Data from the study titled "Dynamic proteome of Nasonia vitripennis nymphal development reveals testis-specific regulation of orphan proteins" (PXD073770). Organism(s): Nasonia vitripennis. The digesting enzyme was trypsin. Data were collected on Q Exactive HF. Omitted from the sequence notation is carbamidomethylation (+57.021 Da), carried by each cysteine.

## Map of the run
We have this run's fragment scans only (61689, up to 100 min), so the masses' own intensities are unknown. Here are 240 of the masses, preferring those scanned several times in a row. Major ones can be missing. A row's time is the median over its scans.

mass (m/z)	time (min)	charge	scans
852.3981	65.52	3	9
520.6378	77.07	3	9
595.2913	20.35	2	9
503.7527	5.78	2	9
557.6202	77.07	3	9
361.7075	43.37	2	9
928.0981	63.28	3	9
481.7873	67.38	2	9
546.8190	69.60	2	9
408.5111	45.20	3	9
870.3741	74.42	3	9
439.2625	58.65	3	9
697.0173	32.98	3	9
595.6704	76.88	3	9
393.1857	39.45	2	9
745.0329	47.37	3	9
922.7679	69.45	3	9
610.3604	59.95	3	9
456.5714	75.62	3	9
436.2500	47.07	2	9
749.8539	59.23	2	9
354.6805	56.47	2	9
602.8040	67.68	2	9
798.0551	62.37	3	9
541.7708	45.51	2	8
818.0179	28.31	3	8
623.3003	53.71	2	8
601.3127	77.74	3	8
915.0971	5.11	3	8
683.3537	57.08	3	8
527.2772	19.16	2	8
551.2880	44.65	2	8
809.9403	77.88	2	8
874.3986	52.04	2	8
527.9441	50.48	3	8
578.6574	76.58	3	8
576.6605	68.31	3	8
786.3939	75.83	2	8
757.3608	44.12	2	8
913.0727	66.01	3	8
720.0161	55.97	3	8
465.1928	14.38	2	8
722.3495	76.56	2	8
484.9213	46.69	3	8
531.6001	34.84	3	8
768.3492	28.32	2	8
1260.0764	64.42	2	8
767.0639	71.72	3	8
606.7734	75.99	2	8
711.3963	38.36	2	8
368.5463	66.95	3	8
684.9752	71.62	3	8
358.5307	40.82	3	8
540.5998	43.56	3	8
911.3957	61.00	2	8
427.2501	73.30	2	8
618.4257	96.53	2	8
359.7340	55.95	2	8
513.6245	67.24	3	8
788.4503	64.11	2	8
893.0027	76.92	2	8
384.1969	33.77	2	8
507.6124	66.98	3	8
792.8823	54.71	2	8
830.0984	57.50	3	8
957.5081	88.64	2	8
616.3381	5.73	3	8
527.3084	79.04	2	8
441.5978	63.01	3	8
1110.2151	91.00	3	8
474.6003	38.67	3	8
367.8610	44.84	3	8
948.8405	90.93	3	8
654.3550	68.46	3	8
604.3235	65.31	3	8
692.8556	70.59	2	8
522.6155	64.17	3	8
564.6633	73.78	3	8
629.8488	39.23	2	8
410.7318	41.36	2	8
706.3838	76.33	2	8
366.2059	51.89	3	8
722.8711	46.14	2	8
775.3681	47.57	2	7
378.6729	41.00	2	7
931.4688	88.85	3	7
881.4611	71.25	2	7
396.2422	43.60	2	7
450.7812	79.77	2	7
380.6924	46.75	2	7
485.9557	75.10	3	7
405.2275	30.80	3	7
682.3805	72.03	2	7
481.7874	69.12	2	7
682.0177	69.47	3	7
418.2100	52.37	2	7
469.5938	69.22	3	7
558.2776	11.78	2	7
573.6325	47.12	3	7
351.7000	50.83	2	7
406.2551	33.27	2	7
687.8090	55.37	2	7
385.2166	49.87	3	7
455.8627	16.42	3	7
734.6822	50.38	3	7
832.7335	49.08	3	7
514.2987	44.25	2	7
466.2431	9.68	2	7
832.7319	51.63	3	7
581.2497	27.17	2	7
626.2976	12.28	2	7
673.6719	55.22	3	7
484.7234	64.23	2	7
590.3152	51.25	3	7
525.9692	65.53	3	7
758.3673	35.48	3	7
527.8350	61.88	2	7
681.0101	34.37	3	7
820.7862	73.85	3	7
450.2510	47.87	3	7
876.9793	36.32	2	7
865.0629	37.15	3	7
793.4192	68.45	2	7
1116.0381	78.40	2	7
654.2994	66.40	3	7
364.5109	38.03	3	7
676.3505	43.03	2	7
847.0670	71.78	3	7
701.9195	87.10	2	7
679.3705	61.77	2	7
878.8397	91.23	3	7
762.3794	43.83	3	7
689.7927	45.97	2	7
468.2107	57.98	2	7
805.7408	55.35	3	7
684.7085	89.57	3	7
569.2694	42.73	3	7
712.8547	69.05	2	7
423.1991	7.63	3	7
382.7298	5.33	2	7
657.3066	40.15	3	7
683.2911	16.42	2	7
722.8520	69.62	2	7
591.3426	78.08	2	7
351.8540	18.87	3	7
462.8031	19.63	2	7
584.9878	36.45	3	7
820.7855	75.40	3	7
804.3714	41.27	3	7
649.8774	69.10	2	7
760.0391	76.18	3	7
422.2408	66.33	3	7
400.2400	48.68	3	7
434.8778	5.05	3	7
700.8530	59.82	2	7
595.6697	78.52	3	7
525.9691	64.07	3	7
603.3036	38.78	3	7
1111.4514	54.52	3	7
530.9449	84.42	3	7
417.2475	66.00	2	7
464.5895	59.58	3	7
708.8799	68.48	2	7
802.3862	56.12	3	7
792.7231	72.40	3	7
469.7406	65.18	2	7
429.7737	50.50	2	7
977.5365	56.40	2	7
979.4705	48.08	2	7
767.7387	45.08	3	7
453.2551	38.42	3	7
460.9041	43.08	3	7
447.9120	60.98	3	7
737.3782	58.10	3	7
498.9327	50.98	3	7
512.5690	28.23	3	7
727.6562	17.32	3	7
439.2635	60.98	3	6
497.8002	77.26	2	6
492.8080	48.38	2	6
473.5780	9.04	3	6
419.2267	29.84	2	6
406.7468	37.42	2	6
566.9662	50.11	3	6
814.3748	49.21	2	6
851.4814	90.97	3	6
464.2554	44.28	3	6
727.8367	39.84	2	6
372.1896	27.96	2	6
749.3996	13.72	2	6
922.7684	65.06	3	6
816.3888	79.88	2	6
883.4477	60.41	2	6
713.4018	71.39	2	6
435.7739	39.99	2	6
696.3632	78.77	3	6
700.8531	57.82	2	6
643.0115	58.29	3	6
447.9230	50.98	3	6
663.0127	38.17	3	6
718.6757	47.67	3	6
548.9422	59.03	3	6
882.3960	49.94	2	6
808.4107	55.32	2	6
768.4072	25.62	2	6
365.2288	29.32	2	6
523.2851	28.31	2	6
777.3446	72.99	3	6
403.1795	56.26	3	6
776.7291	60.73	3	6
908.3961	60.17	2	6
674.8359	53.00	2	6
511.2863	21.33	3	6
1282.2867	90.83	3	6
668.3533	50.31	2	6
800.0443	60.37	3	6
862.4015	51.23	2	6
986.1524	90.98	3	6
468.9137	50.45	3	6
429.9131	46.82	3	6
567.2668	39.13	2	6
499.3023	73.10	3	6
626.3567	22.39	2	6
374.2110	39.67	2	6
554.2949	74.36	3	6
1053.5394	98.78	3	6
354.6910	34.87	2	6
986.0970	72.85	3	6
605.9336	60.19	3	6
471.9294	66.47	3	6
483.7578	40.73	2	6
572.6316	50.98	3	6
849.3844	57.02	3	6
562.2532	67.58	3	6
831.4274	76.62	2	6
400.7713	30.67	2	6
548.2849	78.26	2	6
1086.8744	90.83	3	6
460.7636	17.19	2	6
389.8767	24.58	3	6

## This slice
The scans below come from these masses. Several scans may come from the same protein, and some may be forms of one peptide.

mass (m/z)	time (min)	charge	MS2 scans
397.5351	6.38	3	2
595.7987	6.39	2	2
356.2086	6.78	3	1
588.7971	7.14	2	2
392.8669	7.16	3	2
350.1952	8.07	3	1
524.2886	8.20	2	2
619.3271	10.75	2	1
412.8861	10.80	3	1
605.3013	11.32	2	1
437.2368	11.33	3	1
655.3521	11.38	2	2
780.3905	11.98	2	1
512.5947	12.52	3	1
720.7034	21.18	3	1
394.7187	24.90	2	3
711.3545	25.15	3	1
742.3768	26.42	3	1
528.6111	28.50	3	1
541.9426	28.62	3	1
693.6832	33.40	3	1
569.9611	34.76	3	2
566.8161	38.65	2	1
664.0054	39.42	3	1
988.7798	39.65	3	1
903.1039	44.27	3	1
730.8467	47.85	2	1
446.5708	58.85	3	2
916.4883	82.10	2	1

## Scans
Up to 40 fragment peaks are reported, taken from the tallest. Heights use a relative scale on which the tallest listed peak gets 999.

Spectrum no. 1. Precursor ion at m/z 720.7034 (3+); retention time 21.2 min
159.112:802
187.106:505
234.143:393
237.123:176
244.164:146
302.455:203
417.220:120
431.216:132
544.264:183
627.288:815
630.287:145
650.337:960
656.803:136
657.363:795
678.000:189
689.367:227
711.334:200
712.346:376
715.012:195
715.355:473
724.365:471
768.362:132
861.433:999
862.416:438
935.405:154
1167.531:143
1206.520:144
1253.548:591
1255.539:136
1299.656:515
Fragment matches: 244.164: y2+, 431.216: b7++, 544.264: b9++, 630.287: b11++, 650.337: y11++, 715.012: prec-NH3+++, 724.365: b6+, 861.433: b7+, 1299.656: y11+
Match: RPQDNLHPEGDFERPKPK - 90%
From: Titin (A0A7M7ITB4)

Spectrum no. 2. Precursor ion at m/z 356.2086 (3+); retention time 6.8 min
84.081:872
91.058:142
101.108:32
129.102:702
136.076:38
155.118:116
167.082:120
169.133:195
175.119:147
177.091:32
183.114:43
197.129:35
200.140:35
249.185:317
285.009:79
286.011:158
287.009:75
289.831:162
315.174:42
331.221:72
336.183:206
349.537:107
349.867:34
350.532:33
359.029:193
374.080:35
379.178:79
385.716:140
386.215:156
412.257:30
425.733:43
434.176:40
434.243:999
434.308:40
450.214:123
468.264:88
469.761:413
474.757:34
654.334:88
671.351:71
Fragment matches: 84.081: K-NH3 immonium, 101.108: a1+, 175.119: y1+, 183.114: b2-NH3+, 200.140: b2+, 289.831: y8+++, 331.221: y2+, 336.183: y6++, 350.532: prec-NH3+++, 385.716: y7++, 425.733: y8-NH3++, 434.243: y8++, 469.761: y9++, 654.334: y6-NH3+, 671.351: y6+
Match: KAPVGPGERR - 99%
From: Titin (A0A7M7ITB4)

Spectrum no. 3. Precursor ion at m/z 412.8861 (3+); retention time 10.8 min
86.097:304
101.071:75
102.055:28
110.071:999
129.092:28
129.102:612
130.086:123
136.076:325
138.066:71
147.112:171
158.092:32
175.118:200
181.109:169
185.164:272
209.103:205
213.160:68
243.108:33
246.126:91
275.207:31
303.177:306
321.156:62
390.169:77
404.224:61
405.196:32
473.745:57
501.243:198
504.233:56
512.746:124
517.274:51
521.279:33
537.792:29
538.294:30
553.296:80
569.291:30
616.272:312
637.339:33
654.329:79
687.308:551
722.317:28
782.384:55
Fragment matches: 86.097: L/I immonium, 101.071: Q immonium, 110.071: H immonium, 158.092: y1-NH3+, 175.118: y1+, 185.164: a2+, 213.160: b2+, 243.108: internal-NQ, 303.177: y2+, 504.233: y8-NH3++, 512.746: y8++, 517.274: y4+, 569.291: y9++, 654.329: y5+, 782.384: y6+
Match: VINQQHVDQR - 99%
From: Titin (A0A7M7ITB4)

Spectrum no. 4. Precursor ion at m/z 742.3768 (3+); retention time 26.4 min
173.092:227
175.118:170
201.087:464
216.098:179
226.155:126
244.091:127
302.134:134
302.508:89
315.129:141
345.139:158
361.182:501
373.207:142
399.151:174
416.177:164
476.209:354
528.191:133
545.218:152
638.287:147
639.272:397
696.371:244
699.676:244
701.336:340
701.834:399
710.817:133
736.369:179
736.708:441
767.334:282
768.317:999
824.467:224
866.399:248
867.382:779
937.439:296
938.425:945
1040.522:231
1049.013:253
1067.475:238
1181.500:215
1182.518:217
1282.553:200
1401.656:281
Fragment matches: 226.155: b2+, 373.207: y3+, 399.151: internal-PEGD, 696.371: b6+, 699.676: y18+++, 701.336: y12++, 701.834: y12++ iso1, 736.369: prec-H2O+++, 736.708: prec-NH3+++, 824.467: b7+, 1040.522: y18-NH3++, 1049.013: y18++, 1401.656: y12+
Match: KPQDNLKPEGDFERPTPEK - 90%
From: Titin (A0A7M7ITB4)

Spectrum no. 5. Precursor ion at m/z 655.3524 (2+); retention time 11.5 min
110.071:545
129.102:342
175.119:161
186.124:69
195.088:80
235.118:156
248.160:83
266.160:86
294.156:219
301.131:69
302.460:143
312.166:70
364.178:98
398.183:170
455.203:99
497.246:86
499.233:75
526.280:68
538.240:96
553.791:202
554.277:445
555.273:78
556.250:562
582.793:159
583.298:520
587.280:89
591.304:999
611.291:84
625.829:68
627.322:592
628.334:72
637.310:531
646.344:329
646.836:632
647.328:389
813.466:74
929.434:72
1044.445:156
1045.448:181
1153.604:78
Fragment matches: 129.102: y1-H2O+, 186.124: y2-H2O+, 497.246: b4+, 553.791: b9++, 583.298: a5+, 611.291: b5+, 646.344: prec-H2O++, 646.836: prec-NH3++, 813.466: y7+, 1153.604: y10+
Match: RPQDNLRPEGK - 90%
From: Titin (A0A7M7ITB4)

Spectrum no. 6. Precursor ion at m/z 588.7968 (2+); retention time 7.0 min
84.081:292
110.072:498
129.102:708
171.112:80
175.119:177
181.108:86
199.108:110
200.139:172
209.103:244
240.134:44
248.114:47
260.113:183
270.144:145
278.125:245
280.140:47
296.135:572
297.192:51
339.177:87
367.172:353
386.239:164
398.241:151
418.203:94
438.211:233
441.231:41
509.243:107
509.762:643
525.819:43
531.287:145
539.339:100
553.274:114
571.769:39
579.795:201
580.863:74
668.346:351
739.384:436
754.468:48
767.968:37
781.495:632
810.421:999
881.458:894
Fragment matches: 110.072: H immonium, 175.119: y1+, 181.108: internal-HA-CO, 209.103: internal-HA, 278.125: b3-H2O+, 280.140: internal-HAA, 296.135: b3+, 339.177: a4+, 367.172: b4+, 418.203: y3+, 438.211: b5+, 441.231: y8++, 509.243: b6+, 509.762: y9++, 531.287: y4+, 553.274: y10++, 579.795: prec-H2O++, 668.346: y5+, 739.384: y6+, 810.421: y7+, 881.458: y8+
Match: ASHAAAHLNER - 99%
From: Cuticle protein 18.7-like (100119528, A0A7M7G2G3)

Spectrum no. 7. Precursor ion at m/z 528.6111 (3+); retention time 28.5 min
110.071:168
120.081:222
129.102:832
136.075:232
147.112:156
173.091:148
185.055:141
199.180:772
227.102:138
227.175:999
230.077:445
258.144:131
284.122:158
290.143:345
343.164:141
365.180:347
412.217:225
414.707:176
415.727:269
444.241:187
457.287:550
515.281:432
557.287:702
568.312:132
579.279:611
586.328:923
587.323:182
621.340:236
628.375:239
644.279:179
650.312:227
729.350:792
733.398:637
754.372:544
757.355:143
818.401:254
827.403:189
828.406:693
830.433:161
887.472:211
Fragment matches: 120.081: F immonium, 129.102: y1-H2O+, 147.112: y1+, 230.077: b2+, 284.122: internal-PEG, 343.164: b3+, 412.217: internal-KPEG, 415.727: y7++, 444.241: y8++, 457.287: y4+, 557.287: y10++, 568.312: b5+, 586.328: y5+, 621.340: y11++, 733.398: y6+, 754.372: b7+, 887.472: y8+
Match: DNLKPEGPFEGRPK - 99%
From: Titin (A0A7M7ITB4)

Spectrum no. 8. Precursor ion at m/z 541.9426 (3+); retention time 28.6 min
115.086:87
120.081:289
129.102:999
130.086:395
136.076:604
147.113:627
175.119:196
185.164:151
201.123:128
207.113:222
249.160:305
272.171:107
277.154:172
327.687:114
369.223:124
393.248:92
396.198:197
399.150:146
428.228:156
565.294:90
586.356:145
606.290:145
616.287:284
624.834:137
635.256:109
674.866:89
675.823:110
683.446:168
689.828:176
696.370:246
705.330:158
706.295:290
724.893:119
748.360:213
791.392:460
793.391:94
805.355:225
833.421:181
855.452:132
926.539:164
Fragment matches: 120.081: F immonium, 129.102: y1-H2O+, 130.086: y1-NH3+, 147.113: y1+, 393.248: y3+, 396.198: y7++, 399.150: internal-PEGD, 565.294: y5+, 616.287: b11++, 689.828: b12++, 696.370: b6+, 705.330: internal-PQDNLH, 748.360: y13++, 791.392: y7+, 833.421: b7+
Match: KPQDNLHPEGDFVK - 99%
From: Titin (A0A7M7ITB4)

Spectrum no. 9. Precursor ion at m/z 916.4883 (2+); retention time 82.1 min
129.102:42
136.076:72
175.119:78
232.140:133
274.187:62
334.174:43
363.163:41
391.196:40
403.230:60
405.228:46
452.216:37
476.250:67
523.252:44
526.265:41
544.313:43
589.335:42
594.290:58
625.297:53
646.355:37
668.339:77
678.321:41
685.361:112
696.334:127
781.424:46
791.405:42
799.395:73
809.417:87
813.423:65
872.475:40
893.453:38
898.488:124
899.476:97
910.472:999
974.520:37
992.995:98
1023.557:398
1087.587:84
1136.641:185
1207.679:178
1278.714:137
Fragment matches: 136.076: Y immonium, 175.119: y1+, 232.140: y2+, 334.174: b3+, 363.163: internal-GYAA, 391.196: b4+, 625.297: b6+, 668.339: y7-NH3+, 678.321: b7-H2O+, 685.361: y7+, 696.334: b7+, 781.424: a8+, 791.405: b8-H2O+, 809.417: b8+, 813.423: y9+, 893.453: y10-NH3+, 910.472: y10+, 1023.557: y11+, 1136.641: y12+, 1207.679: y13+, 1278.714: y14+
Match: GYLGYAAILPGAPLGADGR - 99%
From: Cuticle protein 18.7-like (100119528, A0A7M7G2G3)

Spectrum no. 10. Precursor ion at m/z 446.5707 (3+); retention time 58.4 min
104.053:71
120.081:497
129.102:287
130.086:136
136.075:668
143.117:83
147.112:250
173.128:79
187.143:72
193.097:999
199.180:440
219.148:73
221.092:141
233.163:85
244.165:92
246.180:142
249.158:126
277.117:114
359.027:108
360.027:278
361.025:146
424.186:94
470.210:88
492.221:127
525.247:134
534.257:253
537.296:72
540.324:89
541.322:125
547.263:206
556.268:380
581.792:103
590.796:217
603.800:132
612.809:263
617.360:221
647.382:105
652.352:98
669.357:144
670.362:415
Fragment matches: 129.102: y1-H2O+, 130.086: y1-NH3+, 147.112: y1+, 244.165: y2+, 540.324: y5-H2O+, 541.322: y5-H2O+ iso1, 547.263: b10++, 581.792: y11-H2O++, 590.796: y11++, 669.357: y6-NH3+, 670.362: y6-NH3+ iso1
Match: RQPDGPQEKGPK picked at isotope +1 - 45%
From: Titin (A0A7M7ITB4), if the peptide is right

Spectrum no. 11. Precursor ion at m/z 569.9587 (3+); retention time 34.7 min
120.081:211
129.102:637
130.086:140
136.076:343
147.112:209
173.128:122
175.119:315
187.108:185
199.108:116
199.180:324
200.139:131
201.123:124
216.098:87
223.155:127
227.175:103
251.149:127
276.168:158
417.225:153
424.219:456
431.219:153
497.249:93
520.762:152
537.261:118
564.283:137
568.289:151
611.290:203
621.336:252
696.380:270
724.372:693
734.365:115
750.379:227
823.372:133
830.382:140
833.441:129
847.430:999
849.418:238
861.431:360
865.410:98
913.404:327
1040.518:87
Fragment matches: 120.081: F immonium, 175.119: y1+, 223.155: internal-LH-CO, 251.149: internal-LH, 424.219: y7++, 431.219: b7++, 497.249: b4+, 564.283: prec-NH3+++, 611.290: b5+, 621.336: y5+, 696.380: a6+, 724.372: b6+, 750.379: y6+, 833.441: a7+, 847.430: y7+, 861.431: b7+
Match: RPQDNLHPEGEFIR - 99%
From: Titin (A0A7M7ITB4)

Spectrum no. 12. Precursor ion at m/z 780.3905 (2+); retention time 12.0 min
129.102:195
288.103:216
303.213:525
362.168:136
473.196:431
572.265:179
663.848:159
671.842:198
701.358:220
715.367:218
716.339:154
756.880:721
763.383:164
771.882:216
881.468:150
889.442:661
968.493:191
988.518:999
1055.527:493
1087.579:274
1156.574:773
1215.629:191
Fragment matches: 303.213: y2+, 473.196: b4+, 572.265: b5+, 771.882: prec-NH3++, 889.442: y7+, 988.518: y8+, 1087.579: y9+, 1215.629: y10+
Match: TDQQVVNQQTDKR - 90%
From: Titin (A0A7M7ITB4)

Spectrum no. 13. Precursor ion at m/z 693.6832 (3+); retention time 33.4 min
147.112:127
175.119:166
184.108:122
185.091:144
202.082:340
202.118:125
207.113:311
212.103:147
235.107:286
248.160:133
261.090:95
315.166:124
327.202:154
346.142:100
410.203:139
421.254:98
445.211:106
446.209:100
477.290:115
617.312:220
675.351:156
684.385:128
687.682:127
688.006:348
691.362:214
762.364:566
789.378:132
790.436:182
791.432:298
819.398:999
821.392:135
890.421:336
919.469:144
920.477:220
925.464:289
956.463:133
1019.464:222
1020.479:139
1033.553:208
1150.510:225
Fragment matches: 175.119: y1+, 202.118: a2+, 212.103: b2-H2O+, 327.202: internal-PTK, 410.203: y7++, 421.254: y3+, 617.312: y16+++, 687.682: prec-H2O+++, 688.006: prec-NH3+++, 762.364: y13++, 819.398: y7+, 925.464: y16++, 956.463: y8+
Match: QTPTKPQDNLHPEGDFVR - 90%
From: Titin (A0A7M7ITB4)
Likely also present: YAMETNDNLGEK, charge 2, m/z 692.81; its peaks: 147.112: y1+, 235.107: b2+, 789.378: y7+, 890.421: y8+, 1019.464: y9+, 1150.510: y10+

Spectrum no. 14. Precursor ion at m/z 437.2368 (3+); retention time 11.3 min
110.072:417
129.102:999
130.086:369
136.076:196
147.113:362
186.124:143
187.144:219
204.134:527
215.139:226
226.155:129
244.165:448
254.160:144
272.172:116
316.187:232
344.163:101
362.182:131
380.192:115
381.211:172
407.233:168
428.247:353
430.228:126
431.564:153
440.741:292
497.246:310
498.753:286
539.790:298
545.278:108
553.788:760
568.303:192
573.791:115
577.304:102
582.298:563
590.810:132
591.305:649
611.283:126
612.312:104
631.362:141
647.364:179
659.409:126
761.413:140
Same neutral mass as scan 5, in a different charge state and at about the same time. Shared peaks include that scan's b4+, b5+ and b9++.
Fragment matches: 129.102: y1-H2O+, 130.086: y1-NH3+, 147.113: y1+, 186.124: y2-H2O+, 204.134: y2+, 254.160: b2+, 407.233: y7++, 430.228: y4+, 431.564: prec-NH3+++, 440.741: b7++, 497.246: b4+, 545.278: b9-NH3++, 553.788: b9++, 573.791: b10-NH3++, 577.304: y10++, 582.298: b10++, 611.283: b5+
Match: RPQDNLRPEGK - 99%
From: Titin (A0A7M7ITB4)

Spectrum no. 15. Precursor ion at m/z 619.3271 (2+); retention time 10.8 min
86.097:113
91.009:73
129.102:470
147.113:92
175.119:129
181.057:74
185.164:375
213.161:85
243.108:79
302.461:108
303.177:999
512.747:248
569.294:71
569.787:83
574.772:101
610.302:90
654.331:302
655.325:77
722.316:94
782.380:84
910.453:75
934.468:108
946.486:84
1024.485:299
Fragment matches: 86.097: L/I immonium, 175.119: y1+, 185.164: a2+, 213.161: b2+, 243.108: internal-NQ, 303.177: y2+, 512.747: y8++, 569.294: y9++, 610.302: prec-NH3++, 654.331: y5+, 782.380: y6+, 910.453: y7+, 934.468: b8+, 1024.485: y8+
Match: VINQQHVDQR picked at isotope +1 - 99%
From: Titin (A0A7M7ITB4)

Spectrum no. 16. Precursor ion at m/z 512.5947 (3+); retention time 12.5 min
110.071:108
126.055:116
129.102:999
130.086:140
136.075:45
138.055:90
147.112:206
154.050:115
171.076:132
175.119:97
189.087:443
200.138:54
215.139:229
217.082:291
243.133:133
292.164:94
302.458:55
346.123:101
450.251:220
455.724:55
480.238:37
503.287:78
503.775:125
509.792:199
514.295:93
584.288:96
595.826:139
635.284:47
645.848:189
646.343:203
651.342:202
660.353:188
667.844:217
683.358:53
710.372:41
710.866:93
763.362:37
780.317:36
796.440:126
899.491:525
Fragment matches: 129.102: y1-H2O+, 130.086: y1-NH3+, 136.075: Y immonium, 147.112: y1+, 189.087: a2+, 200.138: y2-H2O+, 217.082: b2+, 292.164: internal-YK, 346.123: b3+, 450.251: y8++, 514.295: y9++, 595.826: y10++, 651.342: y11-H2O++, 660.353: y11++, 899.491: y8+
Match: SEEYKPTERPTAK - 90%
From: Titin (A0A7M7ITB4)

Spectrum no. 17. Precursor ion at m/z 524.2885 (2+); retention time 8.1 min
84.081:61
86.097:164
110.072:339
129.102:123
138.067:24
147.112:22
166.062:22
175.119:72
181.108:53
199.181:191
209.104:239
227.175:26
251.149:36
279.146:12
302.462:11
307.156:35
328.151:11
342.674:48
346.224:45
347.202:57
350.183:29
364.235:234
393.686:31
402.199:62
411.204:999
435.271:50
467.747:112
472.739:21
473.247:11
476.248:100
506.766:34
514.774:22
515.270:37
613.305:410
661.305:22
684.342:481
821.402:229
Fragment matches: 86.097: L/I immonium, 110.072: H immonium, 175.119: y1+, 181.108: internal-HA-CO, 199.181: a2+, 209.104: internal-HA, 227.175: b2+, 251.149: internal-IH, 307.156: y5++, 342.674: y6++, 346.224: b3-H2O+, 347.202: y3+, 364.235: b3+, 402.199: y7-H2O++, 411.204: y7++, 435.271: b4+, 467.747: y8++, 476.248: y4+, 613.305: y5+, 684.342: y6+, 821.402: y7+
Match: LIHAHEATR - 99%
From: Cuticle protein 18.7-like (100119528, A0A7M7G2G3)

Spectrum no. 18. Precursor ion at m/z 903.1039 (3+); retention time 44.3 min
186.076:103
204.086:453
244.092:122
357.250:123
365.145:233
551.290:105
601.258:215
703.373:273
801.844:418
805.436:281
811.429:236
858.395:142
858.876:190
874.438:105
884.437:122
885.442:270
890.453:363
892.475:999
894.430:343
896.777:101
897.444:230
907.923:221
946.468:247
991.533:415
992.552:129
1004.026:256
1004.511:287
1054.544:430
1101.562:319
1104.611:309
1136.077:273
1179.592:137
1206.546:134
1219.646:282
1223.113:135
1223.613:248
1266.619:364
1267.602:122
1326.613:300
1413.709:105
Fragment matches: 244.092: b3-H2O+, 801.844: b16++, 805.436: y7+, 858.395: b17++, 890.453: y17++, 892.475: y8+, 896.777: prec-H2O+++, 907.923: b18++, 991.533: y9+, 1004.026: y19++, 1054.544: y20++, 1104.611: y10+, 1136.077: y21++, 1179.592: y22++, 1206.546: b12+, 1219.646: y11+, 1223.113: y23++, 1223.613: y23++ iso1, 1266.619: b25++, 1413.709: y13+
Match: SSSSSYTVQHAASGHDLVSSTIVTER picked at isotope +1 - 99%
From: Titin (A0A7M7ITB4)

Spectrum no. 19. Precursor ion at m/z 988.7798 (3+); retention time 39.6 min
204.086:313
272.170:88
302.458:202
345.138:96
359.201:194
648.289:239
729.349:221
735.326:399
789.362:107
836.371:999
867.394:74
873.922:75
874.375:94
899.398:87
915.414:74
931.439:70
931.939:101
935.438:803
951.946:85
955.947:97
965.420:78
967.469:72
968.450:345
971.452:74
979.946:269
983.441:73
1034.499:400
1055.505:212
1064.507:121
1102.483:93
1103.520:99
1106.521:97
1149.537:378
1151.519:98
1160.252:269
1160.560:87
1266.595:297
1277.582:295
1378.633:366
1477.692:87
Fragment matches: 272.170: y2+, 345.138: internal-TQD, 359.201: y3+, 648.289: y6+, 735.326: y7+, 789.362: b7+, 836.371: y8+, 899.398: b17-NH3++, 935.438: y9+, 965.420: b18++, 1034.499: y10+, 1149.537: y11+, 1151.519: b11+, 1277.582: y12+, 1378.633: y13+, 1477.692: y14+
Match: TVDEKDTSTSSTSM(+15.99)VTQDVVTSSSDSPR picked at isotope +1 - 90%
From: Titin (A0A7M7ITB4)

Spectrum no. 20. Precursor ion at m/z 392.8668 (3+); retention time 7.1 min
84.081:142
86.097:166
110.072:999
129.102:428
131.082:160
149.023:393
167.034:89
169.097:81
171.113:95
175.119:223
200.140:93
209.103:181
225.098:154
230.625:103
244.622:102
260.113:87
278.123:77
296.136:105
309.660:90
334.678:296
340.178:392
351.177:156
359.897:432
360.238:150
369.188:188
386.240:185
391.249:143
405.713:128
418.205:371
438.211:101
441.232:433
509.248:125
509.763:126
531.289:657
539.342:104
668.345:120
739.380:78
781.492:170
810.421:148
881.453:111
Same neutral mass as scan 6, at another charge and at about the same time. Shared peaks include that scan's y3+, y4+, y5+, y6+, y7+, y8+, y8++ and y9++.
Fragment matches: 86.097: L/I immonium, 110.072: H immonium, 131.082: a2+, 175.119: y1+, 209.103: internal-HA, 225.098: internal-SH, 278.123: b3-H2O+, 296.136: b3+, 334.678: y5++, 340.178: y9+++, 351.177: internal-HAAA, 369.188: y10+++, 405.713: y7++, 418.205: y3+, 438.211: b5+, 441.232: y8++, 509.248: b6+, 509.763: y9++, 531.289: y4+, 668.345: y5+, 739.380: y6+, 810.421: y7+, 881.453: y8+
Match: ASHAAAHLNER - 99%
From: Cuticle protein 18.7-like (100119528, A0A7M7G2G3)

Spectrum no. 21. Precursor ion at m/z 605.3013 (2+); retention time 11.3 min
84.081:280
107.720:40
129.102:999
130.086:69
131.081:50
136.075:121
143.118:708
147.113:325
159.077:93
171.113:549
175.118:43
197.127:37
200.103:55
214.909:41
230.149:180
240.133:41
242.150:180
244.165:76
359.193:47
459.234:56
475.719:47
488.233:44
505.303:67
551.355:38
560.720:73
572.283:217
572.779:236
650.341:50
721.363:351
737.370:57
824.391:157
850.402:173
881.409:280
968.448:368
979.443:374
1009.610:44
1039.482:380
Fragment matches: 84.081: K-NH3 immonium, 129.102: y1-H2O+, 130.086: y1-NH3+, 131.081: internal-AS-CO, 143.118: a2+, 147.113: y1+, 159.077: internal-AS, 171.113: b2+, 242.150: b3+, 475.719: y10-H2O++, 650.341: y6+, 737.370: y7+, 824.391: y8+, 881.409: y9+, 968.448: y10+, 1039.482: y11+
Match: AVASGSSSSTEVK - 99%
From: Titin (A0A7M7ITB4)
Likely also present: TKEEPQASYR, charge 2, m/z 604.80; its peaks: 175.118: y1+, 230.149: b2+, 359.193: b3+, 488.233: b4+, 721.363: y6+, 850.402: y7+, 979.443: y8+

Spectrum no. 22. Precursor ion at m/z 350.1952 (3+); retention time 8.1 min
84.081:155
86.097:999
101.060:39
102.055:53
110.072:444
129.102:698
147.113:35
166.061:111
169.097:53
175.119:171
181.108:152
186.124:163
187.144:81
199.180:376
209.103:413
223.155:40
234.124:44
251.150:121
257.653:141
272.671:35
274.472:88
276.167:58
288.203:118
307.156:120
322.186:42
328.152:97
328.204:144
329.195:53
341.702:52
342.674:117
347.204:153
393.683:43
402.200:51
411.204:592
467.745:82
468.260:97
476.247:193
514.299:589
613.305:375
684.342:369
Fragment matches: 86.097: L/I immonium, 102.055: E immonium, 110.072: H immonium, 175.119: y1+, 181.108: internal-HA-CO, 199.180: a2+, 209.103: internal-HA, 223.155: internal-IH-CO, 251.150: internal-IH, 274.472: y7+++, 276.167: y2+, 307.156: y5++, 322.186: internal-IHA, 329.195: y3-H2O+, 342.674: y6++, 347.204: y3+, 402.200: y7-H2O++, 411.204: y7++, 467.745: y8++, 476.247: y4+, 613.305: y5+, 684.342: y6+
Match: LIHAHEATR picked at isotope +1 - 99%
From: Cuticle protein 18.7-like (100119528, A0A7M7G2G3)

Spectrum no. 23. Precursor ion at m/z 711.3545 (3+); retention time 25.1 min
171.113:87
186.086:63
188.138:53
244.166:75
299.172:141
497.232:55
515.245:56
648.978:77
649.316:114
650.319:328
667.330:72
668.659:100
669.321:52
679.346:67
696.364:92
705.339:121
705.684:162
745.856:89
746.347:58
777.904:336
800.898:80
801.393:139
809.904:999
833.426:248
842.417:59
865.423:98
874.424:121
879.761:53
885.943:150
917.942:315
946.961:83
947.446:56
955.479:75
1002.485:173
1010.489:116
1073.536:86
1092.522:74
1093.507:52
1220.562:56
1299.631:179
Fragment matches: 244.166: y2+, 650.319: y11++, 668.659: y17+++, 679.346: b6-NH3+, 696.364: b6+, 705.684: prec-NH3+++, 833.426: b7+, 1002.485: y17++, 1073.536: y9+, 1299.631: y11+
Match: KPQDNLHPEGDFERPQPK - 90%
From: Titin (A0A7M7ITB4)

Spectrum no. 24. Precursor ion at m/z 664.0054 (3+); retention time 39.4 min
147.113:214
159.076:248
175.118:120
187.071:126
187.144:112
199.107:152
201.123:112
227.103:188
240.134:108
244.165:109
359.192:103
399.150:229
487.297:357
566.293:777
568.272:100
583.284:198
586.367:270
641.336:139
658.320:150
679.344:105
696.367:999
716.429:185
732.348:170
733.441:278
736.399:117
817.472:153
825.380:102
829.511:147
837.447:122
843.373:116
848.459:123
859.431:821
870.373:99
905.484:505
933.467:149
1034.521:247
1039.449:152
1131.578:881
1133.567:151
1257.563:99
Fragment matches: 147.113: y1+, 159.076: internal-EG-CO, 187.071: internal-EG, 199.107: internal-PE-CO, 227.103: internal-PE, 244.165: y2+, 399.150: internal-PEGD, 487.297: y4+, 566.293: y10++, 568.272: internal-PQDNL, 583.284: b5+, 586.367: y5+, 679.344: b6-NH3+, 696.367: b6+, 733.441: y6+, 848.459: y7+, 859.431: b7+, 905.484: y8+, 1034.521: y9+, 1131.578: y10+, 1257.563: b11+
Match: KPQDNLYPEGDFVSRPK - 99%
From: Titin (A0A7M7ITB4)

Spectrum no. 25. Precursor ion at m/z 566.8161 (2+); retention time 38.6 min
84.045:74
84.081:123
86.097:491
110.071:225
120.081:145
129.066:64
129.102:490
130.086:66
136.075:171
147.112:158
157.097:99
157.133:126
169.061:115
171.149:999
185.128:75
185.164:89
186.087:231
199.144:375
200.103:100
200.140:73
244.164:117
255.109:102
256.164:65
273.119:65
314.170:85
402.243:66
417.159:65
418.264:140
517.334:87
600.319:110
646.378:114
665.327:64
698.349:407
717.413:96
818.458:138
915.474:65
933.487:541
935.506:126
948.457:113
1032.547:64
Fragment matches: 84.045: E-H2O immonium, 84.081: K-NH3 immonium, 86.097: L/I immonium, 129.102: y1-H2O+, 130.086: y1-NH3+, 147.112: y1+, 157.133: internal-LA-CO, 171.149: a2+, 185.128: internal-LA, 199.144: b2+, 200.140: y2-H2O+, 314.170: b3+, 417.159: internal-DTAE, 418.264: y4+, 517.334: y5+, 646.378: y6+, 717.413: y7+, 818.458: y8+, 915.474: y9-H2O+, 933.487: y9+, 1032.547: y10+
Match: VVDTAEVSLAK picked at isotope +1 - 99%
From: Cuticle protein 18.7-like (100119528, A0A7M7G2G3)

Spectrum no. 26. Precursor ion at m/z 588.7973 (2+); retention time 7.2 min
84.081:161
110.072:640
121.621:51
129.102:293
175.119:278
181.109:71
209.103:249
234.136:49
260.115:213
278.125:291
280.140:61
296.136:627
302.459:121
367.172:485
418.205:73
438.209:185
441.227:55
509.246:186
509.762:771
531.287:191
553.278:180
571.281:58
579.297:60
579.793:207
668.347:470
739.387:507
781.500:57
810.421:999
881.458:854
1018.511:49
The same precursor as scan 6 and at about the same time. Recurring here: that scan's y3+, y4+, y5+, y6+, y7+, y8+, y9++ and y10++.
Fragment matches: 110.072: H immonium, 175.119: y1+, 181.109: internal-HA-CO, 209.103: internal-HA, 278.125: b3-H2O+, 280.140: internal-HAA, 296.136: b3+, 367.172: b4+, 418.205: y3+, 438.209: b5+, 509.246: b6+, 509.762: y9++, 531.287: y4+, 553.278: y10++, 579.793: prec-H2O++, 668.347: y5+, 739.387: y6+, 810.421: y7+, 881.458: y8+, 1018.511: y9+
Match: ASHAAAHLNER - 99%
From: Cuticle protein 18.7-like (100119528, A0A7M7G2G3)

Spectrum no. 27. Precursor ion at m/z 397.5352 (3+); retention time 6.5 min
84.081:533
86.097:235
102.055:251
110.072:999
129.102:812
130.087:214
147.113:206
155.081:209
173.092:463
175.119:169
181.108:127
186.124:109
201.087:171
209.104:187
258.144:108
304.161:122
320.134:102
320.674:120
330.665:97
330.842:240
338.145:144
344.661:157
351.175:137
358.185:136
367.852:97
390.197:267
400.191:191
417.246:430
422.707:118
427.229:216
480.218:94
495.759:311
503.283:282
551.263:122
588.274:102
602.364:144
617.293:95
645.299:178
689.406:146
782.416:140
Fragment matches: 84.081: K-NH3 immonium, 86.097: L/I immonium, 102.055: E immonium, 110.072: H immonium, 129.102: y1-H2O+, 130.087: y1-NH3+, 147.113: y1+, 173.092: a2+, 181.108: internal-HA-CO, 201.087: b2+, 209.104: internal-HA, 258.144: y2-H2O+, 320.134: b3-H2O+, 320.674: y5++, 330.842: y9+++, 338.145: b3+, 344.661: b7++, 351.175: internal-HAAA, 390.197: y3+, 427.229: y8++, 480.218: b5+, 495.759: y9++, 503.283: y4+, 551.263: b6+, 782.416: y7+
Match: AEHAAAHINEK - 99%
From: Cuticle protein 18.7-like (100119528, A0A7M7G2G3)
Likely also present: RNETSGKLER, charge 3, m/z 397.21; its peaks: 175.119: y1+, 304.161: y2+, 400.191: b3+, 417.246: y3+, 588.274: b5+, 602.364: y5+, 645.299: b6+

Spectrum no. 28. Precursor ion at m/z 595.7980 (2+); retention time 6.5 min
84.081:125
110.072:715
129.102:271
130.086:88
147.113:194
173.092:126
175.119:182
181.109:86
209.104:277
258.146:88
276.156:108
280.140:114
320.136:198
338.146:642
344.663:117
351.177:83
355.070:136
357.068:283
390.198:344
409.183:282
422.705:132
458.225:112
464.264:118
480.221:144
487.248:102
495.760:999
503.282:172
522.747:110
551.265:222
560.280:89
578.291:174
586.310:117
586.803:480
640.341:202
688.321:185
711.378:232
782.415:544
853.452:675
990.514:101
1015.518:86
Same neutral mass as scan 27, in a different charge state and at about the same time. Shared peaks include that scan's b3+, b5+, b7++, y1+, y3+, y4+, y7+ and y9++.
Fragment matches: 84.081: K-NH3 immonium, 110.072: H immonium, 129.102: y1-H2O+, 130.086: y1-NH3+, 147.113: y1+, 173.092: a2+, 181.109: internal-HA-CO, 209.104: internal-HA, 258.146: y2-H2O+, 276.156: y2+, 280.140: internal-HAA, 320.136: b3-H2O+, 338.146: b3+, 344.663: b7++, 351.177: internal-HAAA, 390.198: y3+, 409.183: b4+, 458.225: b9++, 480.221: b5+, 487.248: y9-NH3++, 495.760: y9++, 503.282: y4+, 522.747: b10++, 560.280: y10++, 640.341: y5+, 688.321: b7+, 711.378: y6+, 782.415: y7+, 853.452: y8+, 990.514: y9+
Match: AEHAAAHINEK - 99%
From: Cuticle protein 18.7-like (100119528, A0A7M7G2G3)

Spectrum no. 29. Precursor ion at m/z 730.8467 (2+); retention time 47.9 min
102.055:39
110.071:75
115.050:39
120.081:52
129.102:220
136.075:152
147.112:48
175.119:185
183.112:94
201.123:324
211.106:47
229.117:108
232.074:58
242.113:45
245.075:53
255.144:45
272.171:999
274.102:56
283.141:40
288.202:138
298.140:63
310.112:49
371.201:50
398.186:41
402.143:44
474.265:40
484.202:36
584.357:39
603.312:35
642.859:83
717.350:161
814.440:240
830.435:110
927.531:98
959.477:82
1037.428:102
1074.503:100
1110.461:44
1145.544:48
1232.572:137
Fragment matches: 102.055: a1+, 175.119: y1+, 201.123: a2+, 211.106: b2-H2O+, 229.117: b2+, 274.102: internal-SAD, 288.202: y2+, 298.140: b3-H2O+, 474.265: y4+, 484.202: b5-H2O+, 603.312: y5+, 717.350: y6+, 830.435: y7+, 959.477: y8+, 1074.503: y9+, 1145.544: y10+, 1232.572: y11+
Match: EVSADEINEADLR - 99%
From: Titin (A0A7M7ITB4)

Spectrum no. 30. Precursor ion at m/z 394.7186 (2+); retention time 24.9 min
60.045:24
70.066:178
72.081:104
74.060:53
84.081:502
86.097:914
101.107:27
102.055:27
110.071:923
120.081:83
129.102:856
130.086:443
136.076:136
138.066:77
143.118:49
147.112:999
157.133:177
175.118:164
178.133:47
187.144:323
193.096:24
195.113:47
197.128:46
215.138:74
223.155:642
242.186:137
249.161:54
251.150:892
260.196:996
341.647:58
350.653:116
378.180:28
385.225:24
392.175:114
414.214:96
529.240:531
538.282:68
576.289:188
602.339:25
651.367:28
Fragment matches: none
Match: no confident match

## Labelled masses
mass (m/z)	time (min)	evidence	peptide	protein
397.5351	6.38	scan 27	AEHAAAHINEK	Cuticle protein 18.7-like (A0A7M7G2G3)
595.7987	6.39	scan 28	AEHAAAHINEK	Cuticle protein 18.7-like (A0A7M7G2G3)
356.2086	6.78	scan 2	KAPVGPGERR	Titin (A0A7M7ITB4)
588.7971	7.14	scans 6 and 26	ASHAAAHLNER	Cuticle protein 18.7-like (A0A7M7G2G3)
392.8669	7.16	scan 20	ASHAAAHLNER	Cuticle protein 18.7-like (A0A7M7G2G3)
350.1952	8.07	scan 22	LIHAHEATR picked at isotope +1	Cuticle protein 18.7-like (A0A7M7G2G3)
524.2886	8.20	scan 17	LIHAHEATR	Cuticle protein 18.7-like (A0A7M7G2G3)
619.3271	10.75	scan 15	VINQQHVDQR picked at isotope +1	Titin (A0A7M7ITB4)
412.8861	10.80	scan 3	VINQQHVDQR	Titin (A0A7M7ITB4)
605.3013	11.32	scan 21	AVASGSSSSTEVK	Titin (A0A7M7ITB4)
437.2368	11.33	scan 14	RPQDNLRPEGK	Titin (A0A7M7ITB4)
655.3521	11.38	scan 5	RPQDNLRPEGK	Titin (A0A7M7ITB4)
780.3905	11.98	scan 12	TDQQVVNQQTDKR	Titin (A0A7M7ITB4)
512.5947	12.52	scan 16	SEEYKPTERPTAK	Titin (A0A7M7ITB4)
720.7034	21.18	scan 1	RPQDNLHPEGDFERPKPK	Titin (A0A7M7ITB4)
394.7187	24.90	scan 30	not assigned	-
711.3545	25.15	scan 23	KPQDNLHPEGDFERPQPK	Titin (A0A7M7ITB4)
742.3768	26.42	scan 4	KPQDNLKPEGDFERPTPEK	Titin (A0A7M7ITB4)
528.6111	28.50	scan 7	DNLKPEGPFEGRPK	Titin (A0A7M7ITB4)
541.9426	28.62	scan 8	KPQDNLHPEGDFVK	Titin (A0A7M7ITB4)
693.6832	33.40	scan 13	QTPTKPQDNLHPEGDFVR	Titin (A0A7M7ITB4)
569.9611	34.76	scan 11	RPQDNLHPEGEFIR	Titin (A0A7M7ITB4)
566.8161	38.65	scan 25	VVDTAEVSLAK picked at isotope +1	Cuticle protein 18.7-like (A0A7M7G2G3)
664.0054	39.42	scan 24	KPQDNLYPEGDFVSRPK	Titin (A0A7M7ITB4)
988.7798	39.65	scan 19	TVDEKDTSTSSTSM(+15.99)VTQDVVTSSSDSPR picked at isotope +1	Titin (A0A7M7ITB4)
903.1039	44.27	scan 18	SSSSSYTVQHAASGHDLVSSTIVTER picked at isotope +1	Titin (A0A7M7ITB4)
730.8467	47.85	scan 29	EVSADEINEADLR	Titin (A0A7M7ITB4)
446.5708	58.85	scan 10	RQPDGPQEKGPK picked at isotope +1 (only a guess)	Titin (A0A7M7ITB4), if the peptide is right
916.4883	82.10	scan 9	GYLGYAAILPGAPLGADGR	Cuticle protein 18.7-like (A0A7M7G2G3)

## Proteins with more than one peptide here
- Scans 1, 2, 3, 4, 5, 7, 8, 11, 12, 13, 14, 15, 16, 18, 19, 21, 23, 24 and 29: 17 peptides of Titin (A0A7M7ITB4). These scans cover residues 8-20, 289-327, 994-1021, 1443-1472, 1515-1533, 1606-1619, 1842-1859, 1876-1886, 2051-2068, 2849-2866, 3559-3572, 3605-3614, 4185-4198, 4218-4230 and 4259-4268 of its 4743 residues. Scan 10 may belong here too.
- Scans 6, 9, 17, 20, 22, 25, 26, 27 and 28: 5 peptides of Cuticle protein 18.7-like (100119528, A0A7M7G2G3). These scans cover residues 19-59 and 128-147 of its 152 residues.